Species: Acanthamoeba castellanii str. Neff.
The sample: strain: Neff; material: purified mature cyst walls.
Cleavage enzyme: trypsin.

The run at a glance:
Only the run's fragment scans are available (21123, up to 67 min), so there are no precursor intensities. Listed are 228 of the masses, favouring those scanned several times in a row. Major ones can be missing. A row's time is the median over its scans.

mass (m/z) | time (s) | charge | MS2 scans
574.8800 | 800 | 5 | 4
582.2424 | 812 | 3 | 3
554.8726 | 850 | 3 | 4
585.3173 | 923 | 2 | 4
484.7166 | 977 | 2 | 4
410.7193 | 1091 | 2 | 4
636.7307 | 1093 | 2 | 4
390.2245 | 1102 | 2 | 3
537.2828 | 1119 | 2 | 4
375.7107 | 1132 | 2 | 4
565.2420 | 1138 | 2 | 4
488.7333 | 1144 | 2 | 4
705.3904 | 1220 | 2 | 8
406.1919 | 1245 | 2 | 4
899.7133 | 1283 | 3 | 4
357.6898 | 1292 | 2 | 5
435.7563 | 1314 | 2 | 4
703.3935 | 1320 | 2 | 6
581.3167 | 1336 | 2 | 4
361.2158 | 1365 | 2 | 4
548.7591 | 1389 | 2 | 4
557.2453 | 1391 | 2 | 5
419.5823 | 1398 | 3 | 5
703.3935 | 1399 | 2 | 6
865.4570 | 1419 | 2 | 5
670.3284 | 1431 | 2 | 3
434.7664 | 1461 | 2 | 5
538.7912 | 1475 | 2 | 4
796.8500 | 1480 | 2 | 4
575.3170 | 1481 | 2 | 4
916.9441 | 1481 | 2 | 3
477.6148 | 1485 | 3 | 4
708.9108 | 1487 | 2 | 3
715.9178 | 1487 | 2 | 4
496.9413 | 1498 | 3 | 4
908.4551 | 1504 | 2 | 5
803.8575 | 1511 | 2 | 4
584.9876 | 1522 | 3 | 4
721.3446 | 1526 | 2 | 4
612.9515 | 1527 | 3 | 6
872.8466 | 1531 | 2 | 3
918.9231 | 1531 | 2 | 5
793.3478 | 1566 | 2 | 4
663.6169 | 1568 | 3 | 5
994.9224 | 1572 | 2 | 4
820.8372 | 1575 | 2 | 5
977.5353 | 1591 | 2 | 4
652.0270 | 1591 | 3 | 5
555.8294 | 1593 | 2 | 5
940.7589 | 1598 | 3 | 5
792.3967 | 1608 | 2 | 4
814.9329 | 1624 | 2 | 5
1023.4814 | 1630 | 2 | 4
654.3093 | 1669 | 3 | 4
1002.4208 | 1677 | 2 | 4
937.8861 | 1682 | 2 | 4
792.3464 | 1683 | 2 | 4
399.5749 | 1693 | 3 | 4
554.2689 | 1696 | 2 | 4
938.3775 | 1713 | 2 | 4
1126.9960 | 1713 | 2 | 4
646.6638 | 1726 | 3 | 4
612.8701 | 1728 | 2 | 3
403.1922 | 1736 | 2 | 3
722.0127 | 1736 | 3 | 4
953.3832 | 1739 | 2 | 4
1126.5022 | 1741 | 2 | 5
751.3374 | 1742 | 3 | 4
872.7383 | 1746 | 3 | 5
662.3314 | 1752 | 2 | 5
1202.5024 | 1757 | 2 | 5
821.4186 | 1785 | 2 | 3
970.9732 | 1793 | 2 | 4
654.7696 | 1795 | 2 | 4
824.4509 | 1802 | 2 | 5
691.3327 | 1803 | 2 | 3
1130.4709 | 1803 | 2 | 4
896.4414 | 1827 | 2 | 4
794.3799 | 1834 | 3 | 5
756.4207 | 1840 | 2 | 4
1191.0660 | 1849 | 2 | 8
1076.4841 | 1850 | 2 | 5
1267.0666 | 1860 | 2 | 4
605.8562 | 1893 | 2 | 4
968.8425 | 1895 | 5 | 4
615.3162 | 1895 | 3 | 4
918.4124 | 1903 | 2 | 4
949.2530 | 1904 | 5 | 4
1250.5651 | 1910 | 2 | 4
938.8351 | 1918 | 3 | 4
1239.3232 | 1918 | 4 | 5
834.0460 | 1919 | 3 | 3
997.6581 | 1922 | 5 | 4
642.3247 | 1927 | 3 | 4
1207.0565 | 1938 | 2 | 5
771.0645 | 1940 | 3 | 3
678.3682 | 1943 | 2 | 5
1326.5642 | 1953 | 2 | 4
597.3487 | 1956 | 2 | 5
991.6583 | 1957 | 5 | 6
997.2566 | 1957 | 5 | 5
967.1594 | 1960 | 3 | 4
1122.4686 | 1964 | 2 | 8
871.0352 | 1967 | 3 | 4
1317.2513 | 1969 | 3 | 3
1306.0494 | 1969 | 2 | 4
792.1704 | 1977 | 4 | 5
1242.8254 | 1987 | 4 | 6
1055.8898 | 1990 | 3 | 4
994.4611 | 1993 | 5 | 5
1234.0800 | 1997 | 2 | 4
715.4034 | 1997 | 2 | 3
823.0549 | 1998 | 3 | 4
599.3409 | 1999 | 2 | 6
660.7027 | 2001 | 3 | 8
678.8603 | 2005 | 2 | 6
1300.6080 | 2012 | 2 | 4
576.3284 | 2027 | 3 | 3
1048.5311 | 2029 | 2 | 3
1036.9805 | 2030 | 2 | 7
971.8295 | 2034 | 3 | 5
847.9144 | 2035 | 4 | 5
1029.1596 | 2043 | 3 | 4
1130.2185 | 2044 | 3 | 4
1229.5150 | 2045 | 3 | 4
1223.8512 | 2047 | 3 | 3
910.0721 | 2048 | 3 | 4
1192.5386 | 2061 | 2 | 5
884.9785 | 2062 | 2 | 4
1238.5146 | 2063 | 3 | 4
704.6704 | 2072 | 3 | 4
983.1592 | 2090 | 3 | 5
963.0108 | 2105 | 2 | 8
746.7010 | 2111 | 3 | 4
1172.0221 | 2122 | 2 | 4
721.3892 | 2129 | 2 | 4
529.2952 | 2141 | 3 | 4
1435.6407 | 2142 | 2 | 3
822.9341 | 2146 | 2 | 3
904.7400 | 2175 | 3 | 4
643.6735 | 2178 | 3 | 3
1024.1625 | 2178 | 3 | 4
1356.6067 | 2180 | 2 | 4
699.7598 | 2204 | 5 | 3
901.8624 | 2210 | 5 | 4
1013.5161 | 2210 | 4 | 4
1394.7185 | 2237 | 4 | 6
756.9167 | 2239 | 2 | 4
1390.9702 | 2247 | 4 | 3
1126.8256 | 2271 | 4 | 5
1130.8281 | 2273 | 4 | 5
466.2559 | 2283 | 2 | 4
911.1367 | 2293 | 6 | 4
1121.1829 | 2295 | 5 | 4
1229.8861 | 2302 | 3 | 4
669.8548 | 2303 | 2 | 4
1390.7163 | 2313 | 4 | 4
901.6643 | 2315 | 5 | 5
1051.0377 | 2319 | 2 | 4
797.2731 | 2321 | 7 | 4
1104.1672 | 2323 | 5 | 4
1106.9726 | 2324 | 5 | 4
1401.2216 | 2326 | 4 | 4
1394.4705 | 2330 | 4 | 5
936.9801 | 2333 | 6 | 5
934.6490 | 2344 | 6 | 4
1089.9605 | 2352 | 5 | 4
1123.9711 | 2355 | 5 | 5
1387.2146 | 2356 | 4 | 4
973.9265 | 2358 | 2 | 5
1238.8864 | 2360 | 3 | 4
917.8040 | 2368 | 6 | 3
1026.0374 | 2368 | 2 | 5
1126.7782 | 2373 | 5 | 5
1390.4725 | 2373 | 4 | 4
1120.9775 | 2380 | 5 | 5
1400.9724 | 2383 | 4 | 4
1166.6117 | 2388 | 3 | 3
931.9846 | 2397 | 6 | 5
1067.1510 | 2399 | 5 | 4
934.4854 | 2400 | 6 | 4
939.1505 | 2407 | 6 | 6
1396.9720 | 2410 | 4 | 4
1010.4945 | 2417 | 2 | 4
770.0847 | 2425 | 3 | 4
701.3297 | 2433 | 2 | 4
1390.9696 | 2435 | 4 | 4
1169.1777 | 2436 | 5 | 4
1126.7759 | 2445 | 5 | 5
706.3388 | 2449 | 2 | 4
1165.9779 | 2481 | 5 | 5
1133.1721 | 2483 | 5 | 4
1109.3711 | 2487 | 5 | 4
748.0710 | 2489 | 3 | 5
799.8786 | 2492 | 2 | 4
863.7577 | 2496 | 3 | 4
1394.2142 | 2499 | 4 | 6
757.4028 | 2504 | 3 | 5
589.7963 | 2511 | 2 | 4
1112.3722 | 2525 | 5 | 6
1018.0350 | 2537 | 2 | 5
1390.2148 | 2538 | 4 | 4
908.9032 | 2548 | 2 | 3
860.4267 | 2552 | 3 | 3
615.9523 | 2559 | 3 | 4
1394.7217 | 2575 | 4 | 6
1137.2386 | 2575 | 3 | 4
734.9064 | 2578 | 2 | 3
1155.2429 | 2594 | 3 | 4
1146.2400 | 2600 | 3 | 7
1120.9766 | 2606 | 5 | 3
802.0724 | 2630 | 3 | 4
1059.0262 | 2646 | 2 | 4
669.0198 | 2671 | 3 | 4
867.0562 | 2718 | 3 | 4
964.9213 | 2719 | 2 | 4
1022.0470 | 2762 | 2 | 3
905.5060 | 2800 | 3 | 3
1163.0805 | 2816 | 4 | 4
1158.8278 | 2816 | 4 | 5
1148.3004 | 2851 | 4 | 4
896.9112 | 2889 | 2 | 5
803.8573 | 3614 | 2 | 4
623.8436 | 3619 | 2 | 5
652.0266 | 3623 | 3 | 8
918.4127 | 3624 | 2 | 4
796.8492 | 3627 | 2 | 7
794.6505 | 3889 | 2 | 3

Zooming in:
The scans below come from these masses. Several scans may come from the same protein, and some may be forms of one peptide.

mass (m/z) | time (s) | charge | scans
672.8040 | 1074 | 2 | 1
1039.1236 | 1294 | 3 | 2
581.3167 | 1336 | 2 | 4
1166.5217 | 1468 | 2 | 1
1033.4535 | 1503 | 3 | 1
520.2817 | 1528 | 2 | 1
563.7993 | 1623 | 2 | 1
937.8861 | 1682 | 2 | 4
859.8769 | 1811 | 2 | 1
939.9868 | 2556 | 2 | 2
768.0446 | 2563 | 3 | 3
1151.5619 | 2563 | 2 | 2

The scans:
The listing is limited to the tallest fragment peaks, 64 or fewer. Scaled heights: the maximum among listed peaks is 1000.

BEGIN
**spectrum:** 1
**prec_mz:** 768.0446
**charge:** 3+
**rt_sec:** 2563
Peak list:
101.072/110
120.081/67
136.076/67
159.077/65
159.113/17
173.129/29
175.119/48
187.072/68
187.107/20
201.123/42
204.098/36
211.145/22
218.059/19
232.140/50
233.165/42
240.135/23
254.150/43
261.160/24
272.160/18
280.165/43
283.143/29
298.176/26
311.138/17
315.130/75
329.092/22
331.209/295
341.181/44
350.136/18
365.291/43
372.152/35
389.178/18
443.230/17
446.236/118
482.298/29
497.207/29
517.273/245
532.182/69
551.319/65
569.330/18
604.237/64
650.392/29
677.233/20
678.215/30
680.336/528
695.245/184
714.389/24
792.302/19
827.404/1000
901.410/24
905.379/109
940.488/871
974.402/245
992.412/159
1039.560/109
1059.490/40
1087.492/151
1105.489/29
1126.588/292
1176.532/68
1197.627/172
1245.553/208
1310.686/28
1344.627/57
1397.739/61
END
Assignments:
- y7, 827.404
- y8, 940.488
- y6, 680.336
- y3, 331.209
- y10, 1126.588
- y5, 517.273
- b9-H2O, 974.402
- b12-H2O, 1245.553
- b6, 695.245
- y11, 1197.627
- b9, 992.412
- b10-H2O, 1087.492
- y4, 446.236
- imm Q, 101.072
- b8, 905.379
- y9, 1039.560
- b3, 315.130
- b5, 532.182
- b11, 1176.532
- b2, 187.072
- imm Y, 136.076
- imm F, 120.081
- a2, 159.077
- y13, 1397.739
- b13-H2O, 1344.627
- y2, 232.140
- y1, 175.119
- int. PIS-H2O, 280.165
- int. SIA-H2O, 254.150
- int. IS, 201.123
- int. IF-CO, 233.165
- b4, 372.152
- b6-NH3, 678.215
- b10, 1105.489
- int. FY-CO, 283.143
- int. IS-CO, 173.129
- int. PISIA, 482.298
- int. PIS, 298.176
- int. IF, 261.160
- int. PI, 211.145
- b6-H2O, 677.233
- int. SV, 187.107
- b7, 792.302
- int. GC(cam), 218.059
- int. PISIAS, 569.330
- int. YAD, 350.136
- int. SIA, 272.160
- int. FY, 311.138
- int. SV-CO, 159.113
Sequences that fit: {"DAQGC(cam)YPISIASVIFYADVGR": "confident, 99%"}
Source protein: Uncharacterized protein (ACA1_074730, L8HHH3)

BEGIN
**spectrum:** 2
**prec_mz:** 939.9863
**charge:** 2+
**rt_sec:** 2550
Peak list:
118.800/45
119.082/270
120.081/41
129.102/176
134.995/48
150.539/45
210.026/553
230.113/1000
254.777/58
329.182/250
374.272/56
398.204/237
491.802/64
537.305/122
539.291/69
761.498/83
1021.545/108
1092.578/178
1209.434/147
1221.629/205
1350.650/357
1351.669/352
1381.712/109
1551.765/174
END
Assignments:
- b2, 230.113
- b3, 329.182
- b4-H2O, 398.204
- y11, 1221.629
- y10, 1092.578
- y1-H2O, 129.102
- y5, 537.305
- y9, 1021.545
- imm F, 120.081
Sequences that fit: {"TQVSIEEAEELLAAFTK": "probable, 90%"}
Source protein: EF-hand domain-containing protein (ACA1_163660, L8GSF1)

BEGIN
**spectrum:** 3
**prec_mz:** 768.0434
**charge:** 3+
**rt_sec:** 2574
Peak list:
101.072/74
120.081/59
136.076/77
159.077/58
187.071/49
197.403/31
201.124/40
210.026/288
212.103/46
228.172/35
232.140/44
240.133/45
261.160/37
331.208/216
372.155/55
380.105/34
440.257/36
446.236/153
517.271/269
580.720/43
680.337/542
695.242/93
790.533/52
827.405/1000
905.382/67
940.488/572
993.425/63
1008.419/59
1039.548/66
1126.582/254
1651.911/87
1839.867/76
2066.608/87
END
The same precursor as scan 1 and at about the same time. Recurring here: that scan's y3, y4, y5, y6, y7, y8, y9 and y10.
Assignments:
- y7, 827.405
- y8, 940.488
- y6, 680.337
- y5, 517.271
- y10, 1126.582
- y3, 331.208
- y4, 446.236
- b6, 695.242
- imm Y, 136.076
- b17-NH3, 1839.867
- imm Q, 101.072
- b8, 905.382
- y9, 1039.548
- imm F, 120.081
- a2, 159.077
- b4, 372.155
- b2, 187.071
- y2, 232.140
- int. IS, 201.124
- int. IF, 261.160
Sequences that fit: {"DAQGC(cam)YPISIASVIFYADVGR": "confident, 99%"}
Source protein: Uncharacterized protein (ACA1_074730, L8HHH3)

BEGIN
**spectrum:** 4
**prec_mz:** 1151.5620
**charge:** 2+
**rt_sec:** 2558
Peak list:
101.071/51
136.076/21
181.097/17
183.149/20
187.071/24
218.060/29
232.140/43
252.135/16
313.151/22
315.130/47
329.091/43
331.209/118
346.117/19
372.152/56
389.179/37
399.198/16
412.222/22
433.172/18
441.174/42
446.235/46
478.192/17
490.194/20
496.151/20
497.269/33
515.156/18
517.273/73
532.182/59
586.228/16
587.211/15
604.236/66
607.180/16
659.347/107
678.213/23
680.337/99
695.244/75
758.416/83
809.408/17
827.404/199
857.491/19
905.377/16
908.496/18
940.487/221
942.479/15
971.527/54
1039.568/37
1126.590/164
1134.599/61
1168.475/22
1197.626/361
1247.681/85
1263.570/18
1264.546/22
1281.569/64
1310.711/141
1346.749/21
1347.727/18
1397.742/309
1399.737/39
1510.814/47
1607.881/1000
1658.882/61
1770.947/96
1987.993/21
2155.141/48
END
The same neutral mass as scan 3, at another charge and at about the same time. Shared peaks include scan 3's y2, y3, y4, y5, y6, y7, y8 and y10.
Assignments:
- y15, 1607.881
- y11, 1197.626
- y13, 1397.742
- y8, 940.487
- y7, 827.404
- y10, 1126.590
- y12, 1310.711
- y3, 331.209
- y6, 680.337
- y16, 1770.947
- b6, 695.244
- y5, 517.273
- b5, 532.182
- b4, 372.152
- imm Q, 101.071
- b3, 315.130
- y14, 1510.814
- y4, 446.235
- y2, 232.140
- int. GC(cam), 218.060
- b2, 187.071
- b6-NH3, 678.213
- imm Y, 136.076
- y18, 1987.993
- int. QGC(cam), 346.117
- b5-NH3, 515.156
- b12, 1263.570
- b8, 905.377
Sequences that fit: {"DAQGC(cam)YPISIASVIFYADVGR": "confident, 99%"}
Source protein: Uncharacterized protein (ACA1_074730, L8HHH3)

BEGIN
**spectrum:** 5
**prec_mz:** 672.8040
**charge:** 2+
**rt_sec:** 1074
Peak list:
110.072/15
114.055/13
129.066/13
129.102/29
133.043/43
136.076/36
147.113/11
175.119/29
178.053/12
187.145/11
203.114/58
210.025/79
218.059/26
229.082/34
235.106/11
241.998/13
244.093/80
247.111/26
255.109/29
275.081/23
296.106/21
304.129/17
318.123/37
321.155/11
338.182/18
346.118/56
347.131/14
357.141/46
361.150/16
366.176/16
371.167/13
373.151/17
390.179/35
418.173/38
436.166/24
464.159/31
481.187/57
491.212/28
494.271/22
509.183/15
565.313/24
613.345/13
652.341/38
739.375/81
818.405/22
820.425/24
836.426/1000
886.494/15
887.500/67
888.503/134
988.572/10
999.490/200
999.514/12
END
Assignments:
- y8, 836.426
- y9, 999.490
- y7, 739.375
- a5, 481.187
- b4, 346.118
- imm C(cam), 133.043
- y6, 652.341
- a4, 318.123
- imm Y, 136.076
- y1, 175.119
- int. GC(cam), 218.059
- y5, 565.313
- int. GGC(cam), 275.081
- y4, 494.271
- y2, 338.182
- b5, 509.183
- b2, 129.066
- y2-NH3, 321.155
Sequences that fit: {"AGGC(cam)YPSSAGVYR": "confident, 99%"}
Source protein: Uncharacterized protein (ACA1_074730, L8HHH3)

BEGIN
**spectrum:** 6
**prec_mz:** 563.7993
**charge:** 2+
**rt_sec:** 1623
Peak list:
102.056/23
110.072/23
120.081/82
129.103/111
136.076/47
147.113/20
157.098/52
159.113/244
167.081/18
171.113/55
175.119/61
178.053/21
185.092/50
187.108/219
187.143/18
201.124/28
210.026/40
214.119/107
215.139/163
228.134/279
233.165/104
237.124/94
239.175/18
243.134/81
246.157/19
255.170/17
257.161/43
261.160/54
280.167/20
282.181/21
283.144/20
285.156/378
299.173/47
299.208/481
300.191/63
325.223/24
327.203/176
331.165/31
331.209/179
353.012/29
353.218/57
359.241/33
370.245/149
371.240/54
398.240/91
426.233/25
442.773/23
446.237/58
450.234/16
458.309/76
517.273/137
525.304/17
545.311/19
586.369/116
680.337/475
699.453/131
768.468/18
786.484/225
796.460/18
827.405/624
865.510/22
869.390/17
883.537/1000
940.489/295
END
Against scan 3, this peptide measures about 1175.52 Da lighter. Shared peaks include scan 3's y3, y4, y5, y6, y7 and y8.
Assignments:
- y7, 827.405
- y6, 680.337
- y8, 940.489
- a2, 159.113
- b2, 187.108
- y3, 331.209
- y5, 517.273
- imm F, 120.081
- b3, 300.191
- y1, 175.119
- y4, 446.237
- imm Y, 136.076
- b3-H2O, 282.181
Sequences that fit: {"SVIFYADVGR": "confident, 99%"}
Source protein: Uncharacterized protein (ACA1_074730, L8HHH3)

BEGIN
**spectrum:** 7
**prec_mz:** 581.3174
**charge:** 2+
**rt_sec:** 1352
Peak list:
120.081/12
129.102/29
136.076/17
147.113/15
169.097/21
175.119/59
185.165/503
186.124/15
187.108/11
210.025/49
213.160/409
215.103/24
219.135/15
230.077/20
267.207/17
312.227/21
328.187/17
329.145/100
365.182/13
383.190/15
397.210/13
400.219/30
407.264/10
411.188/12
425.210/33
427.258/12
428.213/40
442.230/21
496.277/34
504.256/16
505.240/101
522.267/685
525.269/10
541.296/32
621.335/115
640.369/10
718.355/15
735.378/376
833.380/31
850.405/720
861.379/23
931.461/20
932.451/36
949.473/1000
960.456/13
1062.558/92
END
Assignments:
- y8, 949.473
- y7, 850.405
- y4, 522.267
- a2, 185.165
- b2, 213.160
- y6, 735.378
- y5, 621.335
- y4-NH3, 505.240
- int. VDN, 329.145
- y9, 1062.558
- y1, 175.119
- int. VDNV, 428.213
- y8-NH3, 932.451
- y3, 425.210
- b5, 541.296
- y7-NH3, 833.380
- int. VD, 215.103
- b3, 312.227
- int. LVDN, 442.230
- int. DN, 230.077
- y8-H2O, 931.461
- imm Y, 136.076
- int. LVD, 328.187
- y4-H2O, 504.256
- y6-NH3, 718.355
- b4, 427.258
- int. VD-CO, 187.108
- b6, 640.369
Sequences that fit: {"VLVDNVPSYR": "confident, 99%"}
Source protein: Uncharacterized protein (ACA1_074730, L8HHH3)

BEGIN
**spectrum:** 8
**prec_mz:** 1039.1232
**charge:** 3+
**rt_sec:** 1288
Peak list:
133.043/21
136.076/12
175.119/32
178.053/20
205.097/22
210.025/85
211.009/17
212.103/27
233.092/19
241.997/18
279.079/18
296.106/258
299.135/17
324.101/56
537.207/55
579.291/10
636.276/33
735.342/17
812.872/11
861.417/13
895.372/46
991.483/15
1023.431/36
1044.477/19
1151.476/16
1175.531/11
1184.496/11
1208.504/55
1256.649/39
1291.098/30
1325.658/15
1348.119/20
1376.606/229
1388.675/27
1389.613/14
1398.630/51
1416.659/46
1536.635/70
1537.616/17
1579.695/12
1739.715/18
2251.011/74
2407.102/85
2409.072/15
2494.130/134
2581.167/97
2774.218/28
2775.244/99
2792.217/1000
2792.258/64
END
Assignments:
- a2, 296.106
- y12, 1376.606
- y23, 2494.130
- y26-NH3, 2775.244
- y24, 2581.167
- y22, 2407.102
- y20, 2251.011
- y13, 1536.635
- y26, 2792.258
- b2, 324.101
- y10, 1208.504
- y4, 537.207
- y7, 895.372
- y8, 1023.431
- y5, 636.276
- y1, 175.119
- y24 2+, 1291.098
- int. PN, 212.103
- a1, 133.043
- y25 2+, 1348.119
- y19 2+, 1044.477
- y6, 735.342
- int. PNS, 299.135
- imm Y, 136.076
- y21 2+, 1175.531
Sequences that fit: {"C(cam)YPNSSGVYRPAGAVC(cam)PAGQQC(cam)VVSC(cam)DR": "confident, 99%"}
Source protein: Uncharacterized protein (ACA1_074730, L8HHH3)

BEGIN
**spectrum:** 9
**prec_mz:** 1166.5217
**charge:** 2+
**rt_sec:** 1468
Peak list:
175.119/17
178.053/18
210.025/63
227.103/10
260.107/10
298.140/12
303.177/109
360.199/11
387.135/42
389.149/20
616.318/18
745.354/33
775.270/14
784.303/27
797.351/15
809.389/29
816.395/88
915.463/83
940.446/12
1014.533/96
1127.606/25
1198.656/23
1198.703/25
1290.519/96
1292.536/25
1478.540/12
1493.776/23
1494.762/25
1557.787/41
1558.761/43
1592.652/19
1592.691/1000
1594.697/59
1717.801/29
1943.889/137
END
Assignments:
- y18, 1943.889
- y3, 303.177
- y10, 1014.533
- y8, 816.395
- y9, 915.463
- int. C(cam)EP, 387.135
- y15, 1557.787
- y7, 745.354
- y16, 1717.801
- y11, 1127.606
- y12, 1198.656
- y15-CH4SO, 1493.776
- b3, 389.149
- y6, 616.318
- y1, 175.119
- b6, 775.270
- y4, 360.199
- b2, 260.107
Sequences that fit: {"VC(cam)EPEC(cam)PDM(ox)AIVVAEQQGGAR": "confident, 99%"}
Source protein: Uncharacterized protein (ACA1_074730, L8HHH3)

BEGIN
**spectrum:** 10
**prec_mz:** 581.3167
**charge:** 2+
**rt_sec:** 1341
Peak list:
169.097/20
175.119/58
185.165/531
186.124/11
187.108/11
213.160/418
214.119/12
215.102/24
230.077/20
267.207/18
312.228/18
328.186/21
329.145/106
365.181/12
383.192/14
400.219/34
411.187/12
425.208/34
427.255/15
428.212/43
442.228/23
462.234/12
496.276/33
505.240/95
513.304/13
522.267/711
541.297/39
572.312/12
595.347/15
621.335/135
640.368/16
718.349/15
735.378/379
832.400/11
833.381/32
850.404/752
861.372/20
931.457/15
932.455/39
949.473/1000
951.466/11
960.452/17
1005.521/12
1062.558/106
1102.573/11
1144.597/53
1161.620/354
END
The same precursor as scan 7 and at about the same time. Shared peaks include that scan's b6, y1, y4, y5, y6, y7, y8 and y9.
Assignments:
- y8, 949.473
- y7, 850.404
- y4, 522.267
- a2, 185.165
- b2, 213.160
- y6, 735.378
- p, 1161.620
- y5, 621.335
- y9, 1062.558
- int. VDN, 329.145
- y4-NH3, 505.240
- y1, 175.119
- int. VDNV, 428.212
- b5, 541.297
- y8-NH3, 932.455
- y7-NH3, 833.381
- int. VD, 215.102
- int. LVDN, 442.228
- int. LVD, 328.186
- int. DN, 230.077
- b3, 312.228
- b6, 640.368
- y6-NH3, 718.349
- y8-H2O, 931.457
- b4, 427.255
- a5, 513.304
- int. NV, 214.119
- p-H2O 2+, 572.312
- int. NV-CO, 186.124
- int. VD-CO, 187.108
- y7-H2O, 832.400
Sequences that fit: {"VLVDNVPSYR": "confident, 99%"}
Source protein: Uncharacterized protein (ACA1_074730, L8HHH3)

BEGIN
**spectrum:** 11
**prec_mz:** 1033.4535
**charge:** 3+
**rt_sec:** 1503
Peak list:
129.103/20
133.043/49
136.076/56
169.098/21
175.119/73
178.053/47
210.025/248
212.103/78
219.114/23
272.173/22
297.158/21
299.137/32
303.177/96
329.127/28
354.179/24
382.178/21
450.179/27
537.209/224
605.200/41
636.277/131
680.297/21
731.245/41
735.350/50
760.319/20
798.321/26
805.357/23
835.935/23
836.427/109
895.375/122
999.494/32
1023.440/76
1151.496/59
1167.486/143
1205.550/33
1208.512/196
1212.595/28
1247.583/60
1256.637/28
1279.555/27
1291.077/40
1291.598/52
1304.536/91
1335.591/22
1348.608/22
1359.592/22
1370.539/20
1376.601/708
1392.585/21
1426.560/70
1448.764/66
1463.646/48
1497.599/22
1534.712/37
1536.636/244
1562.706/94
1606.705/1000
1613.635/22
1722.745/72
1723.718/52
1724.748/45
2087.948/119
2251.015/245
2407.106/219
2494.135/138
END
Against scan 8, the neutral mass is about 17.01 Da lighter. Shared peaks include scan 8's y8, y10, y12, y13, y20, y22, y23 and y24 2+.
Assignments:
- y12, 1376.601
- y20, 2251.015
- y13, 1536.636
- y4, 537.209
- y22, 2407.106
- y10, 1208.512
- b10, 1167.486
- y23, 2494.135
- y5, 636.277
- y7, 895.375
- y19, 2087.948
- b15, 1562.706
- int. PN, 212.103
- y8, 1023.440
- y1, 175.119
- b16, 1722.745
- y23 2+, 1247.583
- y9, 1151.496
- imm Y, 136.076
- y6, 735.350
- imm C(cam), 133.043
- b14, 1463.646
- b7-H2O, 731.245
- b5, 605.200
- y24 2+, 1291.077
- a15, 1534.712
- int. PNS, 299.137
- int. C(cam)PA, 329.127
- y3, 450.179
- y11, 1279.555
- int. PAGQ, 354.179
- y12-NH3, 1359.592
- b12, 1335.591
- int. PAGA, 297.158
- b13, 1392.585
- y12-NH3 2+, 680.297
- int. PA, 169.098
- y13-NH3 2+, 760.319
Sequences that fit: {"C(pyrocam)YPNSSGVYRPAGAVC(cam)PAGQQC(cam)VVSC(cam)DR": "likely, 70%"}
Source protein: Uncharacterized protein (ACA1_074730, L8HHH3), if the peptide is right

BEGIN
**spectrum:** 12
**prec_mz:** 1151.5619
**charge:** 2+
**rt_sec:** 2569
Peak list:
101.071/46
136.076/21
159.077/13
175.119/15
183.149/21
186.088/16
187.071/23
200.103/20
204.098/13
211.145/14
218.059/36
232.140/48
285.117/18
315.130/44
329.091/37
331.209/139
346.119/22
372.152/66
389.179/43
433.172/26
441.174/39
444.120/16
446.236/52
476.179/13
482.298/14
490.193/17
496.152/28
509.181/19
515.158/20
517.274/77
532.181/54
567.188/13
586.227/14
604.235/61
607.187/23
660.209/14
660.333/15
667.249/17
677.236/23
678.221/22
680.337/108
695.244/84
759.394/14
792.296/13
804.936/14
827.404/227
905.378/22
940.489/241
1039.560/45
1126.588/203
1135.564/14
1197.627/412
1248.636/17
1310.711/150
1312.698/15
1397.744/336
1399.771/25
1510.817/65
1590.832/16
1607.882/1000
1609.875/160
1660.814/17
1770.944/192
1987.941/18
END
Same precursor as scan 4 and at about the same time. The peaks in common include scan 4's y8, y10, y11, y12, y13, y14, y15 and y16.
Assignments:
- y15, 1607.882
- y11, 1197.627
- y13, 1397.744
- y8, 940.489
- y7, 827.404
- y10, 1126.588
- y16, 1770.944
- y12, 1310.711
- y3, 331.209
- y6, 680.337
- b6, 695.244
- y5, 517.274
- b4, 372.152
- y14, 1510.817
- b5, 532.181
- y4, 446.236
- y2, 232.140
- imm Q, 101.071
- y9, 1039.560
- b3, 315.130
- int. GC(cam), 218.059
- b6-H2O, 677.236
- b2, 187.071
- b8, 905.378
- int. QGC(cam), 346.119
- b6-NH3, 678.221
- int. PI-CO, 183.149
- imm Y, 136.076
- int. AQ, 200.103
- b5-NH3, 515.158
- int. QGC(cam)Y, 509.181
- a6, 667.249
- int. QG, 186.088
- y1, 175.119
- int. PI, 211.145
- int. PISIA, 482.298
- b7, 792.296
- a2, 159.077
Sequences that fit: {"DAQGC(cam)YPISIASVIFYADVGR": "confident, 99%"}
Source protein: Uncharacterized protein (ACA1_074730, L8HHH3)

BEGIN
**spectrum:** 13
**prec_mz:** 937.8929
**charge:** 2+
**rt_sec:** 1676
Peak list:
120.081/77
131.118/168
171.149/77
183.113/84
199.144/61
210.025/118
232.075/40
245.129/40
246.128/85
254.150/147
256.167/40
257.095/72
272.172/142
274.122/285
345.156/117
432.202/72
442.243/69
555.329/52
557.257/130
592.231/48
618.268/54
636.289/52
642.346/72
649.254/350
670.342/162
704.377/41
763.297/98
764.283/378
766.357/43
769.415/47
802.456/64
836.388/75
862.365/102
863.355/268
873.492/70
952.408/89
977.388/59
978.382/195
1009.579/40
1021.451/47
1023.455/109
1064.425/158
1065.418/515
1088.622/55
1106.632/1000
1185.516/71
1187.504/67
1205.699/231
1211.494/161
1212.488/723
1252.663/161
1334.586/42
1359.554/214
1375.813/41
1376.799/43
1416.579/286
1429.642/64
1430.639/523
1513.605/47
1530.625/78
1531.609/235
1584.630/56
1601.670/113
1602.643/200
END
Assignments:
- y10, 1212.488
- y9, 1065.418
- y6, 764.283
- y5, 649.254
- y12, 1416.579
- b2, 274.122
- y7, 863.355
- y11, 1359.554
- y8, 978.382
- y2, 272.172
- b3, 345.156
- y14, 1601.670
- a2, 246.128
- y13, 1530.625
- imm F, 120.081
- y3, 432.202
- y14-NH3, 1584.630
- y4, 592.231
- y13-NH3, 1513.605
- int. C(cam)A, 232.075
Sequences that fit: {"LC(cam)ANGFFSDVN(deam)GC(cam)C(cam)PR": "probable, 90%"}
Source protein: Uncharacterized protein (ACA1_074730, L8HHH3)

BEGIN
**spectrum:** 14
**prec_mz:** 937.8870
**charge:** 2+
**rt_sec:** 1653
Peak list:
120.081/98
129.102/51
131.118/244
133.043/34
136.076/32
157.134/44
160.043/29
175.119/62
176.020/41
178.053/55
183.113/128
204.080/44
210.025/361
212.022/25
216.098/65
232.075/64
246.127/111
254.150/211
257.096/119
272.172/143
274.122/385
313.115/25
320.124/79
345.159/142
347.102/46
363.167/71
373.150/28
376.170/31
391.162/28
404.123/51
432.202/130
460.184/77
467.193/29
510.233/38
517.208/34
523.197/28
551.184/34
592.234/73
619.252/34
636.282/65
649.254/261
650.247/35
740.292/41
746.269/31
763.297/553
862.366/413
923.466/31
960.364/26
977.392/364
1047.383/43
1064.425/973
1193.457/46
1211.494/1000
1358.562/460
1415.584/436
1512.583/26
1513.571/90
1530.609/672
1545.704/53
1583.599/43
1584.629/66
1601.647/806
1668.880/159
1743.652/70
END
The same precursor as scan 13 and at about the same time. A modification may sit on another residue here, which would move the fragments between the two sites. The peaks in common include scan 13's b2, b3, y2, y3, y4, y5, y13 and y14.
Assignments:
- y10, 1211.494
- y9, 1064.425
- y14, 1601.647
- y13, 1530.609
- y6, 763.297
- y11, 1358.562
- y12, 1415.584
- y7, 862.366
- b2, 274.122
- y8, 977.392
- y5, 649.254
- y2, 272.172
- b3, 345.159
- y3, 432.202
- a2, 246.127
- imm F, 120.081
- y13-NH3, 1513.571
- int. N(deam)GF, 320.124
- b4, 460.184
- y4, 592.234
- y15-H2O, 1743.652
- y14-NH3, 1584.629
- int. C(cam)A, 232.075
- y1, 175.119
- int. C(cam)AN(deam)G, 404.123
- int. C(cam)AN(deam), 347.102
- int. C(cam)A-CO, 204.080
- imm C(cam), 133.043
- b5, 517.208
- y6-NH3, 746.269
- int. N(deam)GFF, 467.193
- int. AN(deam)GF, 391.162
- y8-NH3, 960.364
Sequences that fit: {"LC(cam)AN(deam)GFFSDVNGC(cam)C(cam)PR": "confident, 99%"}
Source protein: Uncharacterized protein (ACA1_074730, L8HHH3)

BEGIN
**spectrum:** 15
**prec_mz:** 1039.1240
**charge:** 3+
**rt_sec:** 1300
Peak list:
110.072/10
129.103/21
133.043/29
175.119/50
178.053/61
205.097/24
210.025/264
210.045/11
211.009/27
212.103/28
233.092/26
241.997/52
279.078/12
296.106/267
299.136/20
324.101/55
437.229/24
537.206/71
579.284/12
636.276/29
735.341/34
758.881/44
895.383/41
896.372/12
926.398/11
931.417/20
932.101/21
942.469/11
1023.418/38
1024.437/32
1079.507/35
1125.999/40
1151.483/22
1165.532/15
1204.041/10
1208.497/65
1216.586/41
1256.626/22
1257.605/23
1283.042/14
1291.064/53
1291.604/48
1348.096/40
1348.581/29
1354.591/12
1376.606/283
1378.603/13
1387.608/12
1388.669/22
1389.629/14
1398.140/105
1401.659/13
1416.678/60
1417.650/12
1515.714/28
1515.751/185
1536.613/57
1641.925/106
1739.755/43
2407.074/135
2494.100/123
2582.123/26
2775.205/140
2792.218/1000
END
The same precursor as scan 8 and at about the same time. Shared peaks include scan 8's y8, y10, y12, y13, y22, y23, y25 2+ and y26.
Assignments:
- y26, 2792.218
- y12, 1376.606
- a2, 296.106
- y26-NH3, 2775.205
- y22, 2407.074
- y23, 2494.100
- y4, 537.206
- y10, 1208.497
- y13, 1536.613
- b2, 324.101
- y24 2+, 1291.064
- y1, 175.119
- b16, 1739.755
- y7, 895.383
- y20 2+, 1125.999
- y25 2+, 1348.096
- y8, 1023.418
- y6, 735.341
- y5, 636.276
- a1, 133.043
- int. PN, 212.103
- y9, 1151.483
- y26 3+, 931.417
- y26-H2O 2+, 1387.608
- y22 2+, 1204.041
Sequences that fit: {"C(cam)YPNSSGVYRPAGAVC(cam)PAGQQC(cam)VVSC(cam)DR": "confident, 99%"}
Source protein: Uncharacterized protein (ACA1_074730, L8HHH3)

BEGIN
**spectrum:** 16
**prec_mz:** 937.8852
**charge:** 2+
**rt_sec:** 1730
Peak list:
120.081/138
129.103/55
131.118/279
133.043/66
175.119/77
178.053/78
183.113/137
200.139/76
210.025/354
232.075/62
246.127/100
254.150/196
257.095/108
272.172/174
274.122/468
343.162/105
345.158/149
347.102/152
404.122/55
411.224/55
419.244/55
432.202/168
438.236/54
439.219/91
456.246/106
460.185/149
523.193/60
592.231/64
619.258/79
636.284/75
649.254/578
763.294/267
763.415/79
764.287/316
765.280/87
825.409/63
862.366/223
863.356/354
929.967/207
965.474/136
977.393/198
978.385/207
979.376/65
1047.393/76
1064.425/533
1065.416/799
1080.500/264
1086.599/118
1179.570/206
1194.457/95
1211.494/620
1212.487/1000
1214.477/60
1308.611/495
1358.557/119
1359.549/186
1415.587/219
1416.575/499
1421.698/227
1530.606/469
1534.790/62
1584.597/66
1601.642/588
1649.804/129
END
The same precursor as scan 14. Shared peaks include that scan's y7, y8, y9, y10, y11, y12, y13 and y14.
Assignments:
- y10, 1211.494
- y14, 1601.642
- y5, 649.254
- y9, 1064.425
- y13, 1530.606
- b2, 274.122
- y6, 763.294
- y7, 862.366
- y12, 1415.587
- y8, 977.393
- y11 13C, 1359.549
- y2, 272.172
- y3, 432.202
- int. C(cam)AN(deam), 347.102
- b4, 460.185
- b3, 345.158
- imm F, 120.081
- y11, 1358.557
- a2, 246.127
- y10-NH3, 1194.457
- y1, 175.119
- y9-NH3, 1047.393
- imm C(cam), 133.043
- y4, 592.231
- int. C(cam)A, 232.075
- int. C(cam)AN(deam)G, 404.122
Sequences that fit: {"LC(cam)AN(deam)GFFSDVNGC(cam)C(cam)PR": "confident, 98%"}
Source protein: Uncharacterized protein (ACA1_074730, L8HHH3)

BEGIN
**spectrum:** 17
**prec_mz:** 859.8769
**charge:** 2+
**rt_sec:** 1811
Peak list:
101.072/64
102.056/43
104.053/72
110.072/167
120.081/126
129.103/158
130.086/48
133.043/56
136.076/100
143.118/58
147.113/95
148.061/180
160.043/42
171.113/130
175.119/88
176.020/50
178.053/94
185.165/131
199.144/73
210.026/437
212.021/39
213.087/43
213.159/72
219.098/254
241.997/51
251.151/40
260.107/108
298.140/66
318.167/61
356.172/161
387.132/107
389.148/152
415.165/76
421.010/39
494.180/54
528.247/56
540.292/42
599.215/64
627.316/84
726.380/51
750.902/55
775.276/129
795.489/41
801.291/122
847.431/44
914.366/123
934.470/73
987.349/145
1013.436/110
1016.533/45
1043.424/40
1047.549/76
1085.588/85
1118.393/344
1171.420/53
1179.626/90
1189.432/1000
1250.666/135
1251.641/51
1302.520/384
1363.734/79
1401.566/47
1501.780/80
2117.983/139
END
Relative to scan 9, the neutral mass is about 613.29 Da lighter. The peaks in common include that scan's b2, b3 and b6.
Assignments:
- b10, 1189.432
- b11, 1302.520
- b9, 1118.393
- y2, 219.098
- y1, 148.061
- b3, 389.148
- b8, 987.349
- int. IV-CO, 185.165
- int. VA, 171.113
- b6, 775.276
- b2, 260.107
- int. C(cam)EP, 387.132
- int. PDMAIV, 627.316
- int. PDMA, 415.165
- int. VV, 199.144
- int. IV, 213.159
- imm M, 104.053
- int. PEC(cam)PD, 599.215
- y3, 318.167
- int. VA-CO, 143.118
- imm C(cam), 133.043
- int. PDMAI, 528.247
- b10-H2O, 1171.420
- y8, 847.431
- imm E, 102.056
- int. PD, 213.087
Sequences that fit: {"VC(cam)EPEC(cam)PDMAIVVAE": "confident, 99%"}
Source protein: Uncharacterized protein (ACA1_074730, L8HHH3)

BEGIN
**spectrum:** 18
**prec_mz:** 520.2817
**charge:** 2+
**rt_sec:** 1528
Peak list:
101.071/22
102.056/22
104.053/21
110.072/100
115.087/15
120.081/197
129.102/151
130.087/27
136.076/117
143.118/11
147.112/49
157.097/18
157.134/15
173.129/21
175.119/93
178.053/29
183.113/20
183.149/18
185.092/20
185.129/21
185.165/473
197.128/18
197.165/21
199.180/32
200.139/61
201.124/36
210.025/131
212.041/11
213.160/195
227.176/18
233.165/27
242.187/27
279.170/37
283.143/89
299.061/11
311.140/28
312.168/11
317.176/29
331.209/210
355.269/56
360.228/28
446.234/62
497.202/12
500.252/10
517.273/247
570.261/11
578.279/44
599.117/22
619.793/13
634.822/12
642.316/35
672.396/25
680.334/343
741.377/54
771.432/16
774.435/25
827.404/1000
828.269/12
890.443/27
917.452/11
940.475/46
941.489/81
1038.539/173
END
Compared with scan 6, the neutral mass is about 87.04 Da lighter. Recurring here: scan 6's y1, y3, y4, y5, y6 and y7. Shifted by that mass: that scan's b3 to 213.160 (b2 here).
Assignments:
- y7, 827.404
- a2, 185.165
- y6, 680.334
- y5, 517.273
- y3, 331.209
- imm F, 120.081
- b2, 213.160
- int. VG-CO, 129.102
- imm Y, 136.076
- y1, 175.119
- int. FY-CO, 283.143
- y4, 446.234
- int. FY, 311.140
- b3, 360.228
- int. VG, 157.097
- int. FYAD, 497.202
Sequences that fit: {"VIFYADVGR": "confident, 99%"}
Source protein: Uncharacterized protein (ACA1_074730, L8HHH3)

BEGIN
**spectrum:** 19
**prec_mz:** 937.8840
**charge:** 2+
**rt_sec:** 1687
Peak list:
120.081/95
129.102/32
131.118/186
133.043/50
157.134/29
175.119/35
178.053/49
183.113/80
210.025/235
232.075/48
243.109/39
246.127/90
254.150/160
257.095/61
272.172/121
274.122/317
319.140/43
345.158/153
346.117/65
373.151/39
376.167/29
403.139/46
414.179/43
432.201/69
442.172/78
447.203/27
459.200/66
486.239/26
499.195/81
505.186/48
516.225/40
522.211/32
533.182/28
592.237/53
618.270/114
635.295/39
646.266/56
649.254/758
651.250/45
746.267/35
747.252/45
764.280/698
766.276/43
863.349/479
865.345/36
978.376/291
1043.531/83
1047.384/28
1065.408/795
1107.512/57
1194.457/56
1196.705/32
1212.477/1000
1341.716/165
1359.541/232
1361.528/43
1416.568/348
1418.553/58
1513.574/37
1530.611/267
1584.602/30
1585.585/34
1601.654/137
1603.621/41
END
Same precursor as scan 16. A modification may sit on another residue here, which would move the fragments between the two sites. The peaks in common include that scan's b3, y1, y2, y3, y4, y5, y13 and y14.
Assignments:
- y10, 1212.477
- y9, 1065.408
- y5, 649.254
- y6, 764.280
- y7, 863.349
- y12, 1416.568
- b2, 274.122
- y8, 978.376
- y13, 1530.611
- y11, 1359.541
- b3, 345.158
- y14, 1601.654
- y2, 272.172
- imm F, 120.081
- a2, 246.127
- b5-NH3, 499.195
- b4-NH3, 442.172
- y3, 432.201
- b4, 459.200
- int. C(cam)AN, 346.117
- y10-H2O, 1194.457
- b6-NH3, 646.266
- y4, 592.237
- imm C(cam), 133.043
- int. C(cam)A, 232.075
- int. C(cam)ANG, 403.139
- y6-NH3, 747.252
- int. NGF, 319.140
- b5, 516.225
- int. ANG, 243.109
- y13-NH3, 1513.574
- y1, 175.119
- b14-H2O, 1585.585
Sequences that fit: {"LC(cam)ANGFFSDVN(deam)GC(cam)C(cam)PR": "confident, 99%"}
Source protein: Uncharacterized protein (ACA1_074730, L8HHH3)

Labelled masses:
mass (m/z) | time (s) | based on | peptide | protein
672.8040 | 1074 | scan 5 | AGGC(cam)YPSSAGVYR | Uncharacterized protein (L8HHH3)
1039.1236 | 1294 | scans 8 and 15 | C(cam)YPNSSGVYRPAGAVC(cam)PAGQQC(cam)VVSC(cam)DR | Uncharacterized protein (L8HHH3)
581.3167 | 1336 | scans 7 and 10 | VLVDNVPSYR | Uncharacterized protein (L8HHH3)
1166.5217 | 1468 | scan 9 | VC(cam)EPEC(cam)PDM(ox)AIVVAEQQGGAR | Uncharacterized protein (L8HHH3)
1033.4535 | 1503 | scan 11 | C(pyrocam)YPNSSGVYRPAGAVC(cam)PAGQQC(cam)VVSC(cam)DR (uncertain) | Uncharacterized protein (L8HHH3), if the peptide is right
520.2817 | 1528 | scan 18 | VIFYADVGR | Uncharacterized protein (L8HHH3)
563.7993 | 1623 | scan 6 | SVIFYADVGR | Uncharacterized protein (L8HHH3)
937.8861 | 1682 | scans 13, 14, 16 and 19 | LC(cam)AN(deam)GFFSDVNGC(cam)C(cam)PR | Uncharacterized protein (L8HHH3)
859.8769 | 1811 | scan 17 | VC(cam)EPEC(cam)PDMAIVVAE | Uncharacterized protein (L8HHH3)
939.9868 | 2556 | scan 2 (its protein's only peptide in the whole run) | TQVSIEEAEELLAAFTK | EF-hand domain-containing protein (L8GSF1) (rests on one peptide)
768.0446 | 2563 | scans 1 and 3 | DAQGC(cam)YPISIASVIFYADVGR | Uncharacterized protein (L8HHH3)
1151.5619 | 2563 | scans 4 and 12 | DAQGC(cam)YPISIASVIFYADVGR | Uncharacterized protein (L8HHH3)

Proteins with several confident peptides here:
- Scans 1, 3, 4, 5, 6, 7, 8, 9, 10, 12, 13, 14, 15, 16, 17, 18 and 19: 9 peptides of Uncharacterized protein (ACA1_074730, L8HHH3). These scans cover residues 66-78 and 89-184 of its 187 residues. Scan 11 may belong here too.